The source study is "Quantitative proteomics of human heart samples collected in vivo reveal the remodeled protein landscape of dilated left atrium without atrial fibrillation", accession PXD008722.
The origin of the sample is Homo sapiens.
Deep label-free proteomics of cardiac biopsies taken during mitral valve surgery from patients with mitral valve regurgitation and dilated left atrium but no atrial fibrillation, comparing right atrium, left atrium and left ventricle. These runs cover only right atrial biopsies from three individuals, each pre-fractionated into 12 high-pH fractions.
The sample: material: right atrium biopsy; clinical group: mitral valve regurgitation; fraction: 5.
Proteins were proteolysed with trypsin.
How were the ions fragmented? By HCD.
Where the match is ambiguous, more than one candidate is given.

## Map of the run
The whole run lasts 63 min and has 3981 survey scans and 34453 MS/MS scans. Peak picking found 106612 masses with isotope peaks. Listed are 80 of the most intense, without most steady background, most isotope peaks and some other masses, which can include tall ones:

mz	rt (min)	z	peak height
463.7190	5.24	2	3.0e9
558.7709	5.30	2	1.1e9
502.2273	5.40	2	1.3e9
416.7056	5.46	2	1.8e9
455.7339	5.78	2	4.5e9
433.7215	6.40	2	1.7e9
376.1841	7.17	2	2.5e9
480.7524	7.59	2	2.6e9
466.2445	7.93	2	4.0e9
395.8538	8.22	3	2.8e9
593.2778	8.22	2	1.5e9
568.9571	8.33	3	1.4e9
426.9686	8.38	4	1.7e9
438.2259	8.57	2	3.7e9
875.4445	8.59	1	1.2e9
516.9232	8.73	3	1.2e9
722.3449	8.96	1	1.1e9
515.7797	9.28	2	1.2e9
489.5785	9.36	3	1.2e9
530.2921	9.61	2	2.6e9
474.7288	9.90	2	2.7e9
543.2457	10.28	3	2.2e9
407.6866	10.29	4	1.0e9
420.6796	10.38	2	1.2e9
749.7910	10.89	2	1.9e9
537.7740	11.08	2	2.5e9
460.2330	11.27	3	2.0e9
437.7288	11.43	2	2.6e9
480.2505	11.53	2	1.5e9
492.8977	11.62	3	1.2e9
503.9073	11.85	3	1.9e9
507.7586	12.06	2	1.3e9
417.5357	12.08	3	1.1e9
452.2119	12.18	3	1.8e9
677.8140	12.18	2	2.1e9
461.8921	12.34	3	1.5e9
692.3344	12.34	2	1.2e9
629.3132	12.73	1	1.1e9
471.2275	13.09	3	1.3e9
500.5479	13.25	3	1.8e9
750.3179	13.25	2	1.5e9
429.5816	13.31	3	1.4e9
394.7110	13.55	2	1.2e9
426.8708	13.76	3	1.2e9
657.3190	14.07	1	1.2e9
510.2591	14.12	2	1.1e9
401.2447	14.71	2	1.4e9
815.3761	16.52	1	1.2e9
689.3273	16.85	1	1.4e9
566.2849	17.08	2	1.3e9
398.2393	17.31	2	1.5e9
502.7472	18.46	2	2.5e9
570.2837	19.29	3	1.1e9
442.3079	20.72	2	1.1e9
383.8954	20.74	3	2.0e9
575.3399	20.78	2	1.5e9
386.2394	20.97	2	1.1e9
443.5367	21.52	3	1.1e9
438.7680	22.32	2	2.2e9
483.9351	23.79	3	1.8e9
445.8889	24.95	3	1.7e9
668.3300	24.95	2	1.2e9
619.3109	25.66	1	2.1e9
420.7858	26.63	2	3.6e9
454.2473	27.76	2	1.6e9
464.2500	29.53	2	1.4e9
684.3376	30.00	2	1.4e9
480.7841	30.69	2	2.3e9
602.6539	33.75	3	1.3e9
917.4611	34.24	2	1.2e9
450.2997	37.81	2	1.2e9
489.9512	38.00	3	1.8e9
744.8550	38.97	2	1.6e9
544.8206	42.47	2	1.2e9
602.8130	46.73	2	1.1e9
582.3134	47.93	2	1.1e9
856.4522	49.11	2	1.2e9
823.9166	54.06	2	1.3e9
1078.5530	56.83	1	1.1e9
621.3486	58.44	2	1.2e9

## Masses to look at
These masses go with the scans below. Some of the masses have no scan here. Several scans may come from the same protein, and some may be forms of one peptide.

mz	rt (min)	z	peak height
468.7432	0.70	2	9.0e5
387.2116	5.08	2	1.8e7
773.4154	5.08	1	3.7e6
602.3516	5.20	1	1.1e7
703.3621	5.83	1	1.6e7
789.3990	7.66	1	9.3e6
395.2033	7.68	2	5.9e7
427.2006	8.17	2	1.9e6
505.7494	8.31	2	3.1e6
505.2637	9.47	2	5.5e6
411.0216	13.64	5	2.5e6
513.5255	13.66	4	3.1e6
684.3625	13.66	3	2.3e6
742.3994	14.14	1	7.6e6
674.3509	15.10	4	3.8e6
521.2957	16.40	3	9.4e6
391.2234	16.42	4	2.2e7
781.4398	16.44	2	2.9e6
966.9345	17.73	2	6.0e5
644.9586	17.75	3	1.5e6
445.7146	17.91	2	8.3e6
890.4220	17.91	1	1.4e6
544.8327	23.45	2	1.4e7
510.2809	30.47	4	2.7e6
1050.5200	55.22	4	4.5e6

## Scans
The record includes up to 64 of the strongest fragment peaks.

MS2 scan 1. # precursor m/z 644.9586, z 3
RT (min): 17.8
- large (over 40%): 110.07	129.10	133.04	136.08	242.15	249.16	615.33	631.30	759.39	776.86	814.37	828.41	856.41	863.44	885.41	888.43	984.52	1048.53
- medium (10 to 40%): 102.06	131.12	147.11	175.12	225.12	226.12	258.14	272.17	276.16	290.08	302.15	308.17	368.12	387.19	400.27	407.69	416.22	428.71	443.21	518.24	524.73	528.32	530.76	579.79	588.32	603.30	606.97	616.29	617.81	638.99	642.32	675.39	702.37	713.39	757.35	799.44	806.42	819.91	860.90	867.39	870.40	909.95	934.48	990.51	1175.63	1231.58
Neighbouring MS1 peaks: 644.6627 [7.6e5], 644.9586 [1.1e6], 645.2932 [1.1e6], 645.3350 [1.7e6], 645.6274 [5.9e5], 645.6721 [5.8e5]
Peptide: TRGTPEDGAC(cam)EGSPLEEK
Conf.: very high
Not ruled out: n/a
Assigned peaks: 102.06 (Imm-E), 129.10 (y1-H2O), 133.04 (Imm-C(cam)), 147.11 (y1), 258.14 (y2-H2O), 276.16 (y2), 308.17 (y5++), 387.19 (y3-H2O), 407.69 (b8++), 416.22 (b4), 443.21 (b9++), 524.73 (y9++), 615.33 (y5), 642.32 (b6), 702.37 (y6), 757.35 (b7), 759.39 (y7), 814.37 (b8), 867.39 (b9-H2O), 885.41 (b9), 888.43 (y8)

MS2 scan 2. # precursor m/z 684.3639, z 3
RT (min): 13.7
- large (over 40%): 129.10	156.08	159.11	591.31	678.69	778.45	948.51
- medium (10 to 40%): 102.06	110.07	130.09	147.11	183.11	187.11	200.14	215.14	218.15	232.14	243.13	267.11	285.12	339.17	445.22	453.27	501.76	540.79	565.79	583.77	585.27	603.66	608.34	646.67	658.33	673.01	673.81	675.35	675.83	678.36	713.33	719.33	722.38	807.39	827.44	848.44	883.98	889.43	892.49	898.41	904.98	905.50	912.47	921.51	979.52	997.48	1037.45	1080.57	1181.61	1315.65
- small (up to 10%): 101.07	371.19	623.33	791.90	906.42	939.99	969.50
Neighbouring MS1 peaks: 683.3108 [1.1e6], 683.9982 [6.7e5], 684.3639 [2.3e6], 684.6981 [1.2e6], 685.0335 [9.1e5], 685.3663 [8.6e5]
Peptide: IESHRHELQGQKPLLEH
Conf.: very high
Not ruled out: n/a
Assigned peaks: 101.07 (Imm-Q), 102.06 (Imm-E), 110.07 (Imm-H), 156.08 (y1), 215.14 (a2), 243.13 (b2), 267.11 (y2-H2O), 285.12 (y2), 371.19 (ELQ internal), 445.22 (b7++), 453.27 (PLLE internal), 501.76 (b8++), 565.79 (b9++), 603.66 (y15+++), 608.34 (y5), 623.33 (b5), 646.67 (y16+++), 658.33 (b11++), 678.36 (p-H2O+++), 678.69 (p-NH3+++), 722.38 (b12++), 827.44 (b14++), 883.98 (b15++), 889.43 (b7), 904.98 (y15++), 921.51 (y8), 939.99 (b16-NH3++), 948.51 (b16++), 969.50 (y16++), 1315.65 (b11)

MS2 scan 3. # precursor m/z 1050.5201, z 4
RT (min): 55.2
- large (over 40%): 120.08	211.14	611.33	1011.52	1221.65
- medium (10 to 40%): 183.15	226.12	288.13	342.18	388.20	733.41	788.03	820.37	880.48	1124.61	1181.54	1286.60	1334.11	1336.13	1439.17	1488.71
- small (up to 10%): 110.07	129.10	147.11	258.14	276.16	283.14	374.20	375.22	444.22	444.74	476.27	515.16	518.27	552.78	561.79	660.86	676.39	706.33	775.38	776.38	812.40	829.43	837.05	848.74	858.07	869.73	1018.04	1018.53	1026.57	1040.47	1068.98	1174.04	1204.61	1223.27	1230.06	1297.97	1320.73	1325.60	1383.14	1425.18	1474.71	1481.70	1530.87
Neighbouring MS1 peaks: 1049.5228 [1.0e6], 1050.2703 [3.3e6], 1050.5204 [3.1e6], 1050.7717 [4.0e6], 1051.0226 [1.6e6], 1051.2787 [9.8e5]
Peptide: ASFPQGPIGGANRDISILQC(cam)HGDC(cam)DPLVPLMFGSLTVEK at M+2
Conf.: high
Not ruled out: n/a
Assigned peaks: 110.07 (Imm-H), 120.08 (Imm-F), 129.10 (y1-H2O), 147.11 (y1), 183.15 (PI-CO internal), 211.14 (PI internal), 226.12 (PQ internal), 258.14 (y2-H2O), 276.16 (y2), 283.14 (PQG internal), 288.13 (b3-H2O), 342.18 (PLM internal), 375.22 (y3), 476.27 (y4), 611.33 (y11++), 660.86 (y12++), 676.39 (y6), 733.41 (y7), 776.38 (b16-NH3++), 880.48 (y8), 1011.52 (y9), 1124.61 (y10), 1221.65 (y11), 1297.97 (y36+++), 1320.73 (y12), 1325.60 (b25-NH3++), 1334.11 (b25++), 1439.17 (b27++), 1488.71 (b28++), 1530.87 (y14)

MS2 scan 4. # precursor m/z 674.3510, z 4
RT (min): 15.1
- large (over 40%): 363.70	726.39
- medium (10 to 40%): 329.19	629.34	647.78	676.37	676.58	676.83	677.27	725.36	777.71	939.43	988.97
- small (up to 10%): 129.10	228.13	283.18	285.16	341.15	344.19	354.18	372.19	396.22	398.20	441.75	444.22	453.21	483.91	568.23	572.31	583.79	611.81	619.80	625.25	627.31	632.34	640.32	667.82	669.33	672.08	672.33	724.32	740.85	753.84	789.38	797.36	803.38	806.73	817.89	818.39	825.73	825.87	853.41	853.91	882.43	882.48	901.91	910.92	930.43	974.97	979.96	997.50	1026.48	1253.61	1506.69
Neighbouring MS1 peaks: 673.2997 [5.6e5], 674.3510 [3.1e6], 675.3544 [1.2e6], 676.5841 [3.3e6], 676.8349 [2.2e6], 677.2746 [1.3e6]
Peptide: no confident match

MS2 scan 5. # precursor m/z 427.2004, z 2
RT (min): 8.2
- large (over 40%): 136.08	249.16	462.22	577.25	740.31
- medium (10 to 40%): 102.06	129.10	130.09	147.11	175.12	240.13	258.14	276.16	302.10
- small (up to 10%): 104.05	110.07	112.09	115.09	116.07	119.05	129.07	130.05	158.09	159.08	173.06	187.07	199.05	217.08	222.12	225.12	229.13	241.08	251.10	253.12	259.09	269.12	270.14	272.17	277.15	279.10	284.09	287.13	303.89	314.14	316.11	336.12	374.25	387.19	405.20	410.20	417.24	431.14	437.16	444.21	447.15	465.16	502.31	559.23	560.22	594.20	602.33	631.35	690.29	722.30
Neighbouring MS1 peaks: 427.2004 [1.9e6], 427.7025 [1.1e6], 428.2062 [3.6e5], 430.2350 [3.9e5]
Peptide: IYDGEEK
Conf.: very high
Not ruled out: n/a
Assigned peaks: 102.06 (Imm-E), 129.10 (y1-H2O), 130.09 (y1-NH3), 136.08 (Imm-Y), 147.11 (y1), 159.08 (GE-CO internal), 173.06 (DG internal), 187.07 (GE internal), 241.08 (EE-H2O internal), 249.16 (a2), 251.10 (YD-CO internal), 258.14 (y2-H2O), 259.09 (EE internal), 276.16 (y2), 277.15 (b2), 279.10 (YD internal), 284.09 (DGE-H2O internal), 302.10 (DGE internal), 316.11 (GEE internal), 336.12 (YDG internal), 387.19 (y3-H2O), 405.20 (y3), 431.14 (DGEE internal), 444.21 (y4-H2O), 462.22 (y4), 465.16 (YDGE internal), 559.23 (y5-H2O), 560.22 (y5-NH3), 577.25 (y5), 722.30 (y6-H2O), 740.31 (y6)

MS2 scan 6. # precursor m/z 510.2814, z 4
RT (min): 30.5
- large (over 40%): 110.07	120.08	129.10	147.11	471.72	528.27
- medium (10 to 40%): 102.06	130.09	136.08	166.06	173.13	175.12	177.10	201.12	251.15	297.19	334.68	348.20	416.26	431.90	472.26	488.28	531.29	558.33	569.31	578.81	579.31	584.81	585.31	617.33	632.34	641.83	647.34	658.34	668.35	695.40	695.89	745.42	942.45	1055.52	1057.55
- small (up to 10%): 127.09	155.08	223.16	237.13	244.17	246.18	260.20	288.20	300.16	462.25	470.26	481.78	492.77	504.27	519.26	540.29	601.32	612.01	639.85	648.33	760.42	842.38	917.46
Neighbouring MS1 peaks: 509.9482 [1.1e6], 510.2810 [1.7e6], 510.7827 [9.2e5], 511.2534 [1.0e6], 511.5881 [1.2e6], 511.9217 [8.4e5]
Peptide: GFKGELIHVFNKHDGALR
Conf.: very high
Not ruled out: n/a
Assigned peaks: 102.06 (Imm-E), 110.07 (Imm-H), 120.08 (Imm-F), 175.12 (y1), 177.10 (a2), 288.20 (y2), 300.16 (GEL internal), 334.68 (y6++), 416.26 (y4), 431.90 (y11+++), 531.29 (y5), 569.31 (y15+++), 578.81 (y10++), 579.31 (y10++ isotope), 612.01 (y16+++), 632.34 (b6), 647.34 (y11++), 668.35 (y6), 745.42 (b7), 1057.55 (y9)

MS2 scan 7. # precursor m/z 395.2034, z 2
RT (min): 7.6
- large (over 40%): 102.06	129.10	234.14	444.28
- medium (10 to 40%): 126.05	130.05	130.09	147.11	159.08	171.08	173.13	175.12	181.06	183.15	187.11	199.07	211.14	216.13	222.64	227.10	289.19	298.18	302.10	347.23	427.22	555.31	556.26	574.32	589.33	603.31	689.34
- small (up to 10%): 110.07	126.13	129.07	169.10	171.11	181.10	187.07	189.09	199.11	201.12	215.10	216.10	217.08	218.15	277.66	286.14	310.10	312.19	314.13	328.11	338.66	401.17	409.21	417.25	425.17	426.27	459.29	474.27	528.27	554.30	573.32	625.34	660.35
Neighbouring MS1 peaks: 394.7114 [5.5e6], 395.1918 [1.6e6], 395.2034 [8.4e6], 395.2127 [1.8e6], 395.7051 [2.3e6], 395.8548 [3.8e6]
Peptide: ESEPLSK
Conf.: very high
Not ruled out: n/a
Assigned peaks: 102.06 (a1), 129.10 (y1-H2O), 130.09 (y1-NH3), 147.11 (y1), 173.13 (LS-CO internal), 183.15 (PL-CO internal), 189.09 (a2), 199.07 (b2-H2O), 199.11 (EP-CO internal), 201.12 (LS internal), 211.14 (PL internal), 216.13 (y2-H2O), 217.08 (b2), 222.64 (y4++), 227.10 (EP internal), 234.14 (y2), 298.18 (PLS internal), 314.13 (SEP internal), 328.11 (b3-H2O), 347.23 (y3), 425.17 (b4-H2O), 426.27 (y4-H2O), 427.22 (SEPL internal), 444.28 (y4), 528.27 (a5), 555.31 (y5-H2O), 556.26 (b5), 573.32 (y5), 660.35 (y6)

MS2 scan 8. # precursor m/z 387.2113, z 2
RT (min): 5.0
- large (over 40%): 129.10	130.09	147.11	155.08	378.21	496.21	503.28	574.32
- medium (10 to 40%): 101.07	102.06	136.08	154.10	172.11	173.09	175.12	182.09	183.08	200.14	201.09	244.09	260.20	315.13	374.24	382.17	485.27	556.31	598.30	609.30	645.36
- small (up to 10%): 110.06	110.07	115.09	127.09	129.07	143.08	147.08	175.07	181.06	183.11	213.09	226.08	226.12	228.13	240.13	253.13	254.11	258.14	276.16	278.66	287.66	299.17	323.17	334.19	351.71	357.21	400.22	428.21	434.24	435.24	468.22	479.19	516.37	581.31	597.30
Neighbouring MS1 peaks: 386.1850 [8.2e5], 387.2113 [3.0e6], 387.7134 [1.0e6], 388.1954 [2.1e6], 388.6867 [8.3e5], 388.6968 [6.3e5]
Peptide: QAAENIK
Conf.: very high
Not ruled out: n/a
Assigned peaks: 101.07 (a1), 102.06 (Imm-E), 115.09 (AA-CO internal), 129.10 (y1-H2O), 130.09 (y1-NH3), 143.08 (AA internal), 147.11 (y1), 172.11 (a2), 173.09 (AE-CO internal), 182.09 (b2-H2O), 183.08 (b2-NH3), 200.14 (NI-CO internal), 201.09 (AE internal), 226.08 (EN-H2O internal), 228.13 (NI internal), 244.09 (EN internal), 253.13 (b3-H2O), 254.11 (b3-NH3), 260.20 (y2), 278.66 (y5-H2O++), 287.66 (y5++), 315.13 (AEN internal), 357.21 (y3-NH3), 374.24 (y3), 378.21 (p-H2O++), 382.17 (b4-H2O), 428.21 (AENI internal), 485.27 (y4-H2O), 496.21 (b5-H2O), 503.28 (y4), 556.31 (y5-H2O), 574.32 (y5), 609.30 (b6-H2O), 645.36 (y6)

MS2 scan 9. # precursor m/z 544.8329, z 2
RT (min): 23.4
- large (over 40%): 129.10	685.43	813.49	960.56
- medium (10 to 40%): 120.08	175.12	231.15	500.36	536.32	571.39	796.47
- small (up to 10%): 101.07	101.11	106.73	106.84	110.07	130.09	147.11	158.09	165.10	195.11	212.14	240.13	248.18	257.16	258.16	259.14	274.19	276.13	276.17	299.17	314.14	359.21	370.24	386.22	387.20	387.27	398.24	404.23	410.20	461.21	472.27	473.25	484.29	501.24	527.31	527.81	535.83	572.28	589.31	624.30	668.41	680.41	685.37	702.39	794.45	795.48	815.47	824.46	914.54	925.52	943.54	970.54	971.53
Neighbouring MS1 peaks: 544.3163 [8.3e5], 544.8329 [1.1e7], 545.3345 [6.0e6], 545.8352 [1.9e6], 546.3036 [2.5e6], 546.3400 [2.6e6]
Peptide: HPPEKLLVR
Conf.: moderate
Not ruled out: n/a
Assigned peaks: 101.11 (Imm-K), 110.07 (Imm-H), 158.09 (y1-NH3), 175.12 (y1), 257.16 (y2-NH3), 274.19 (y2), 370.24 (y3-NH3), 387.27 (y3), 461.21 (b4), 500.36 (y4), 535.83 (p-H2O++), 536.32 (p-NH3++), 572.28 (b5-NH3), 589.31 (b5), 685.37 (b6-NH3), 702.39 (b6), 815.47 (b7), 914.54 (b8)

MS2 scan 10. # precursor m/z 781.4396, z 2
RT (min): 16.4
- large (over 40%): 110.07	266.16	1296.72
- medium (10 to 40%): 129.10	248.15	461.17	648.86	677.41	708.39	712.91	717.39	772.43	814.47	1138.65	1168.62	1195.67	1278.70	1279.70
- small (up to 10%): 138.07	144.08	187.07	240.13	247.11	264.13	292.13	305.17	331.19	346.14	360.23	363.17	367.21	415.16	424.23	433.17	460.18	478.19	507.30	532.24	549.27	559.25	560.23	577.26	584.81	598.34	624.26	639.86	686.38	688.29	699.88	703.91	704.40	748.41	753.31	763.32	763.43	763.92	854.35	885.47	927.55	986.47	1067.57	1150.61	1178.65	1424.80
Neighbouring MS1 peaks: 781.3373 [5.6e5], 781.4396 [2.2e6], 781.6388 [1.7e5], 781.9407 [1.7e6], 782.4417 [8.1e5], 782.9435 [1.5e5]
Peptide: HKTGPNLHGLFGRK
Conf.: very high
Not ruled out: n/a
Assigned peaks: 110.07 (Imm-H), 129.10 (y1-H2O), 248.15 (b2-H2O), 266.16 (b2), 360.23 (y3), 367.21 (b3), 424.23 (b4), 507.30 (y4), 598.34 (y11++), 639.86 (y12-H2O++), 648.86 (y12++), 677.41 (y6), 699.88 (b13-NH3++), 703.91 (y13-H2O++), 704.40 (y13-NH3++), 708.39 (b13++), 712.91 (y13++), 748.41 (b7), 772.43 (p-H2O++), 814.47 (y7), 885.47 (b8), 927.55 (y8), 1138.65 (y10), 1178.65 (y11-NH3), 1195.67 (y11), 1278.70 (y12-H2O), 1279.70 (y12-NH3), 1296.72 (y12), 1424.80 (y13)

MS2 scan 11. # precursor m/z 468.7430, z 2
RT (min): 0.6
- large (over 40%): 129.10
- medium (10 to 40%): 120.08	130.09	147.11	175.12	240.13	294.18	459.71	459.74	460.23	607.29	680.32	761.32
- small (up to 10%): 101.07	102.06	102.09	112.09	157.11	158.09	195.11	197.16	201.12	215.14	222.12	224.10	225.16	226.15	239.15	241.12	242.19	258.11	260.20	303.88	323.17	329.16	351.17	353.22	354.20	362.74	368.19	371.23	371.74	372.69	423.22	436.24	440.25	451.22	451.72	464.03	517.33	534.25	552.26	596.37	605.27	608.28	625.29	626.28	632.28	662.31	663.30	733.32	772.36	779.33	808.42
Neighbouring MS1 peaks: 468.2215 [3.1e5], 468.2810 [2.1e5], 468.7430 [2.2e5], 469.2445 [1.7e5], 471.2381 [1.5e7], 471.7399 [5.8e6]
Peptide: QKQEEFK
Conf.: very high
Not ruled out: n/a
Assigned peaks: 101.07 (a1), 102.06 (Imm-E), 120.08 (Imm-F), 129.10 (y1-H2O), 130.09 (y1-NH3), 147.11 (y1), 239.15 (b2-H2O), 240.13 (b2-NH3), 258.11 (QE internal), 294.18 (y2), 368.19 (b3-NH3), 423.22 (y3), 459.74 (p-H2O++), 460.23 (p-NH3++), 534.25 (y4-H2O), 552.26 (y4), 625.29 (b5-H2O), 626.28 (b5-NH3), 662.31 (y5-H2O), 663.30 (y5-NH3), 680.32 (y5), 772.36 (b6-H2O), 808.42 (y6)

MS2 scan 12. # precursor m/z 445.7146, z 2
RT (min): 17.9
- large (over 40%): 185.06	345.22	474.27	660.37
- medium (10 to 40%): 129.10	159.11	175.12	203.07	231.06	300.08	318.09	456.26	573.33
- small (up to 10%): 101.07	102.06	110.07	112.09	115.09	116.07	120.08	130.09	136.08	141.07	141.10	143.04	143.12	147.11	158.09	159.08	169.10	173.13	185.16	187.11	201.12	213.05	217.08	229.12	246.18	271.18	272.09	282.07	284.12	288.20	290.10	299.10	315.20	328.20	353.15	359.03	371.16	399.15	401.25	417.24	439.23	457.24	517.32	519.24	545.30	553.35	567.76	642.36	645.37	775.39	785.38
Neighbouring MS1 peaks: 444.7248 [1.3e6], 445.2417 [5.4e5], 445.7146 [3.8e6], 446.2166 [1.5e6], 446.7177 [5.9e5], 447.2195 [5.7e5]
Peptide: DDSVEGLR
Conf.: very high
Not ruled out: n/a
Assigned peaks: 102.06 (Imm-E), 112.09 (Imm-R-NH3), 158.09 (y1-NH3), 159.11 (SV-CO internal), 169.10 (SV-H2O internal), 175.12 (y1), 187.11 (SV internal), 201.12 (VE-CO internal), 203.07 (a2), 213.05 (b2-H2O), 229.12 (VE internal), 231.06 (b2), 271.18 (y2-NH3), 288.20 (y2), 290.10 (a3), 300.08 (b3-H2O), 318.09 (b3), 328.20 (y3-NH3), 345.22 (y3), 399.15 (b4-H2O), 456.26 (y4-H2O), 457.24 (y4-NH3), 474.27 (y4), 573.33 (y5), 642.36 (y6-H2O), 660.37 (y6), 775.39 (y7)

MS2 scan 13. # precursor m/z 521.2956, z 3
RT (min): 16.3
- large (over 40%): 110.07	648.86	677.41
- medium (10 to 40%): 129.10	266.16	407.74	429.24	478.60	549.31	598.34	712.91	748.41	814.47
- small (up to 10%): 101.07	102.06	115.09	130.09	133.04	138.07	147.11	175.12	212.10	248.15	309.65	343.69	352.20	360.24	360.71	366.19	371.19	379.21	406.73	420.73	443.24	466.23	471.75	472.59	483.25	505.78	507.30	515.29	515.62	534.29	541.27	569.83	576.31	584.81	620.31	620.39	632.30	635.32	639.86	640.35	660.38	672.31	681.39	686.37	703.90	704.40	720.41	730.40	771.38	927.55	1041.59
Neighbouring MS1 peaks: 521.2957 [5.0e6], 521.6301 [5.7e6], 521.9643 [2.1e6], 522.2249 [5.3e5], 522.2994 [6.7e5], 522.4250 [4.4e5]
The same neutral mass as scan 10, in a different charge state and at about the same time. Shared peaks include that scan's y3, y4, y6, y7, y8, y11++, y12++ and y13++.
Peptide: HKTGPNLHGLFGRK
Conf.: very high
Not ruled out: n/a
Assigned peaks: 110.07 (Imm-H), 129.10 (y1-H2O), 130.09 (y1-NH3), 147.11 (y1), 212.10 (PN internal), 248.15 (b2-H2O), 266.16 (b2), 309.65 (b6-NH3++), 360.24 (y3), 366.19 (b7-NH3++), 407.74 (y7++), 443.24 (b8++), 471.75 (b9++), 507.30 (y4), 515.29 (p-H2O+++), 515.62 (p-NH3+++), 569.83 (y10++), 598.34 (y11++), 620.39 (y5), 635.32 (b6), 639.86 (y12-H2O++), 640.35 (y12-NH3++), 648.86 (y12++), 660.38 (y6-NH3), 677.41 (y6), 703.90 (y13-H2O++), 704.40 (y13-NH3++), 712.91 (y13++), 720.41 (a7), 730.40 (b7-H2O), 748.41 (b7), 814.47 (y7), 927.55 (y8), 1041.59 (y9)

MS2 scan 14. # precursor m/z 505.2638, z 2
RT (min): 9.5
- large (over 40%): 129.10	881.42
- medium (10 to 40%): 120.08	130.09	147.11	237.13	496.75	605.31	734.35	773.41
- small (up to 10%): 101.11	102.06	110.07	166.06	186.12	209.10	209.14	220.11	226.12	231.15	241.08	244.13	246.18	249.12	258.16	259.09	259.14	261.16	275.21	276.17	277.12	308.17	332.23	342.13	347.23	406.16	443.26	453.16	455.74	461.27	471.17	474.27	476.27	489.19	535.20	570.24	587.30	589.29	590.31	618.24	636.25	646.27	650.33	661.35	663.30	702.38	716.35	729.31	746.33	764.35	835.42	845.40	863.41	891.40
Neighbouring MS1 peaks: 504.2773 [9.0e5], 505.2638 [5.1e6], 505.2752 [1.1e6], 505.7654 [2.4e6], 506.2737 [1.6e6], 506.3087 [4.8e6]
Peptide: KFEEETVK
Conf.: very high
Not ruled out: n/a
Assigned peaks: 101.11 (a1), 102.06 (Imm-E), 120.08 (Imm-F), 129.10 (y1-H2O), 130.09 (y1-NH3), 147.11 (y1), 241.08 (EE-H2O internal), 246.18 (y2), 249.12 (FE-CO internal), 258.16 (b2-H2O), 259.09 (EE internal), 259.14 (b2-NH3), 276.17 (b2), 277.12 (FE internal), 347.23 (y3), 406.16 (FEE internal), 476.27 (y4), 496.75 (p-NH3++), 535.20 (FEEE internal), 587.30 (y5-H2O), 605.31 (y5), 646.27 (b5-NH3), 663.30 (b5), 716.35 (y6-H2O), 734.35 (y6), 746.33 (b6-H2O), 764.35 (b6), 835.42 (a7), 845.40 (b7-H2O), 863.41 (b7), 881.42 (y7)

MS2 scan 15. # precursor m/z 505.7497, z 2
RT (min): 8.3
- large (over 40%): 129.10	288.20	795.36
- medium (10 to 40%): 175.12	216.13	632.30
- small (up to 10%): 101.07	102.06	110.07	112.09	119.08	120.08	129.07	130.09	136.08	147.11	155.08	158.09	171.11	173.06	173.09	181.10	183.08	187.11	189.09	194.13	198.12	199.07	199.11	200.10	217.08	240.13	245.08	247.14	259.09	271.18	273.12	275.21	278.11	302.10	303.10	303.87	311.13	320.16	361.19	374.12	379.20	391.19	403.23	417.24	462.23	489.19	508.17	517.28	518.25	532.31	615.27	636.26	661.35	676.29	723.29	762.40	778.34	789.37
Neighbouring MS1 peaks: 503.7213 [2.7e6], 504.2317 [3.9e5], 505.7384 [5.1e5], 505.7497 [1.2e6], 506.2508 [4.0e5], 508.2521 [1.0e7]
Peptide: SKYNDDIR
Conf.: very high
Not ruled out: n/a
Assigned peaks: 112.09 (Imm-R-NH3), 136.08 (Imm-Y), 158.09 (y1-NH3), 175.12 (y1), 198.12 (b2-H2O), 199.11 (b2-NH3), 216.13 (b2), 271.18 (y2-NH3), 278.11 (YN internal), 288.20 (y2), 361.19 (b3-H2O), 379.20 (b3), 403.23 (y3), 462.23 (y7++), 508.17 (YNDD internal), 615.27 (y5-NH3), 632.30 (y5), 723.29 (b6), 778.34 (y6-NH3), 795.36 (y6)

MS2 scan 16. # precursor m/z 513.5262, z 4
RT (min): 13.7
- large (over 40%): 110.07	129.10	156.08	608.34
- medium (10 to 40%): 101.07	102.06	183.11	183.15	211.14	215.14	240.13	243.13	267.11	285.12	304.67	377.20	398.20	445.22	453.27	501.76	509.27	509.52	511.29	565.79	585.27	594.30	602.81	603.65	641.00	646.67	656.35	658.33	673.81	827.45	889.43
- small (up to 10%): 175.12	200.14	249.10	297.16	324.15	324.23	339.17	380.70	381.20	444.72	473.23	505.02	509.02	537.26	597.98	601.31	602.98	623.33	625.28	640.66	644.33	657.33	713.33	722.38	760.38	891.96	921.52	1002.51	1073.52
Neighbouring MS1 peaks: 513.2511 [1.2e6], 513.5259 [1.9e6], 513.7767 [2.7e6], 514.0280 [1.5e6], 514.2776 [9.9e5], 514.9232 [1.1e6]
The same neutral mass as scan 2, in a different charge state and at about the same time. The peaks in common include scan 2's b12++, b14++, y1, y2, y5, y8, y15+++ and y16+++.
Peptide: IESHRHELQGQKPLLEH
Conf.: very high
Not ruled out: n/a
Assigned peaks: 101.07 (Imm-Q), 102.06 (Imm-E), 110.07 (Imm-H), 156.08 (y1), 183.15 (PL-CO internal), 211.14 (PL internal), 215.14 (a2), 243.13 (b2), 267.11 (y2-H2O), 285.12 (y2), 304.67 (y5++), 324.23 (PLL internal), 380.70 (b6++), 381.20 (SHR internal), 398.20 (y3), 445.22 (b7++), 453.27 (PLLE internal), 501.76 (b8++), 509.02 (p-H2O++++), 509.27 (p-NH3++++), 509.52 (p-NH3++++ isotope), 511.29 (y4), 565.79 (b9++), 594.30 (b10++), 603.65 (y15+++), 608.34 (y5), 623.33 (b5), 646.67 (y16+++), 658.33 (b11++), 722.38 (b12++), 760.38 (b6), 827.45 (b14++), 889.43 (b7), 921.52 (y8), 1002.51 (b8)

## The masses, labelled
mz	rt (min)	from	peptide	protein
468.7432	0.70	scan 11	QKQEEFK	EIF5B
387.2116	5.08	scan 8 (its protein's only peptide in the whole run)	QAAENIK	LYPLA1 (rests on one peptide)
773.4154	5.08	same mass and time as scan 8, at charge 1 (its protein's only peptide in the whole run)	QAAENIK	LYPLA1 (rests on one peptide)
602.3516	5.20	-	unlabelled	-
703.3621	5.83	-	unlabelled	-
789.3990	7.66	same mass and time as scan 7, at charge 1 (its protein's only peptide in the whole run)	ESEPLSK	SLC16A7 (rests on one peptide)
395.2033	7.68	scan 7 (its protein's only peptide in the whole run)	ESEPLSK	SLC16A7 (rests on one peptide)
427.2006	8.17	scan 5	IYDGEEK	VPS36
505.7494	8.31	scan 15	SKYNDDIR	FIS1
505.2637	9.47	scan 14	KFEEETVK	EIF5B
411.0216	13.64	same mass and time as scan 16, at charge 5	IESHRHELQGQKPLLEH	FAM114A2
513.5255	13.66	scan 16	IESHRHELQGQKPLLEH	FAM114A2
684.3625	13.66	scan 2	IESHRHELQGQKPLLEH	FAM114A2
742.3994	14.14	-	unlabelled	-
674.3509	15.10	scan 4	unlabelled	-
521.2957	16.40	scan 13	HKTGPNLHGLFGRK	CYCS
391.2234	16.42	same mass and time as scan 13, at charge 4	HKTGPNLHGLFGRK	CYCS
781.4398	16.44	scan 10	HKTGPNLHGLFGRK	CYCS
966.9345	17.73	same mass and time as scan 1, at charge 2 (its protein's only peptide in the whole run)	TRGTPEDGAC(cam)EGSPLEEK	RBM20 (rests on one peptide)
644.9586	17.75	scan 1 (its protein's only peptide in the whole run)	TRGTPEDGAC(cam)EGSPLEEK	RBM20 (rests on one peptide)
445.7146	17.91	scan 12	DDSVEGLR	VPS36
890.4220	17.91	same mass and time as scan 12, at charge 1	DDSVEGLR	VPS36
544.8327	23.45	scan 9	HPPEKLLVR (uncertain)	HSPA12B, if the peptide is right
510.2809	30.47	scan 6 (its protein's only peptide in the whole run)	GFKGELIHVFNKHDGALR	NT5C3A (rests on one peptide)
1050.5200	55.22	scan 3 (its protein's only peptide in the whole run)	ASFPQGPIGGANRDISILQC(cam)HGDC(cam)DPLVPLMFGSLTVEK at M+2	LYPLA1 (rests on one peptide)

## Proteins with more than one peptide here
- Scans 3 and 8: 2 peptides of Acyl-protein thioesterase 1 (LYPLA1, O75608). These scans cover residues 91-97 and 150-188 of its 230 residues.
- Scans 5 and 12: 2 peptides of Vacuolar protein-sorting-associated protein 36 (VPS36, Q86VN1). These scans cover residues 26-32 and 369-376 of its 386 residues.
- Scans 11 and 14: 2 peptides of Eukaryotic translation initiation factor 5B (EIF5B, O60841). These scans cover residues 275-282 and 1079-1085 of its 1220 residues.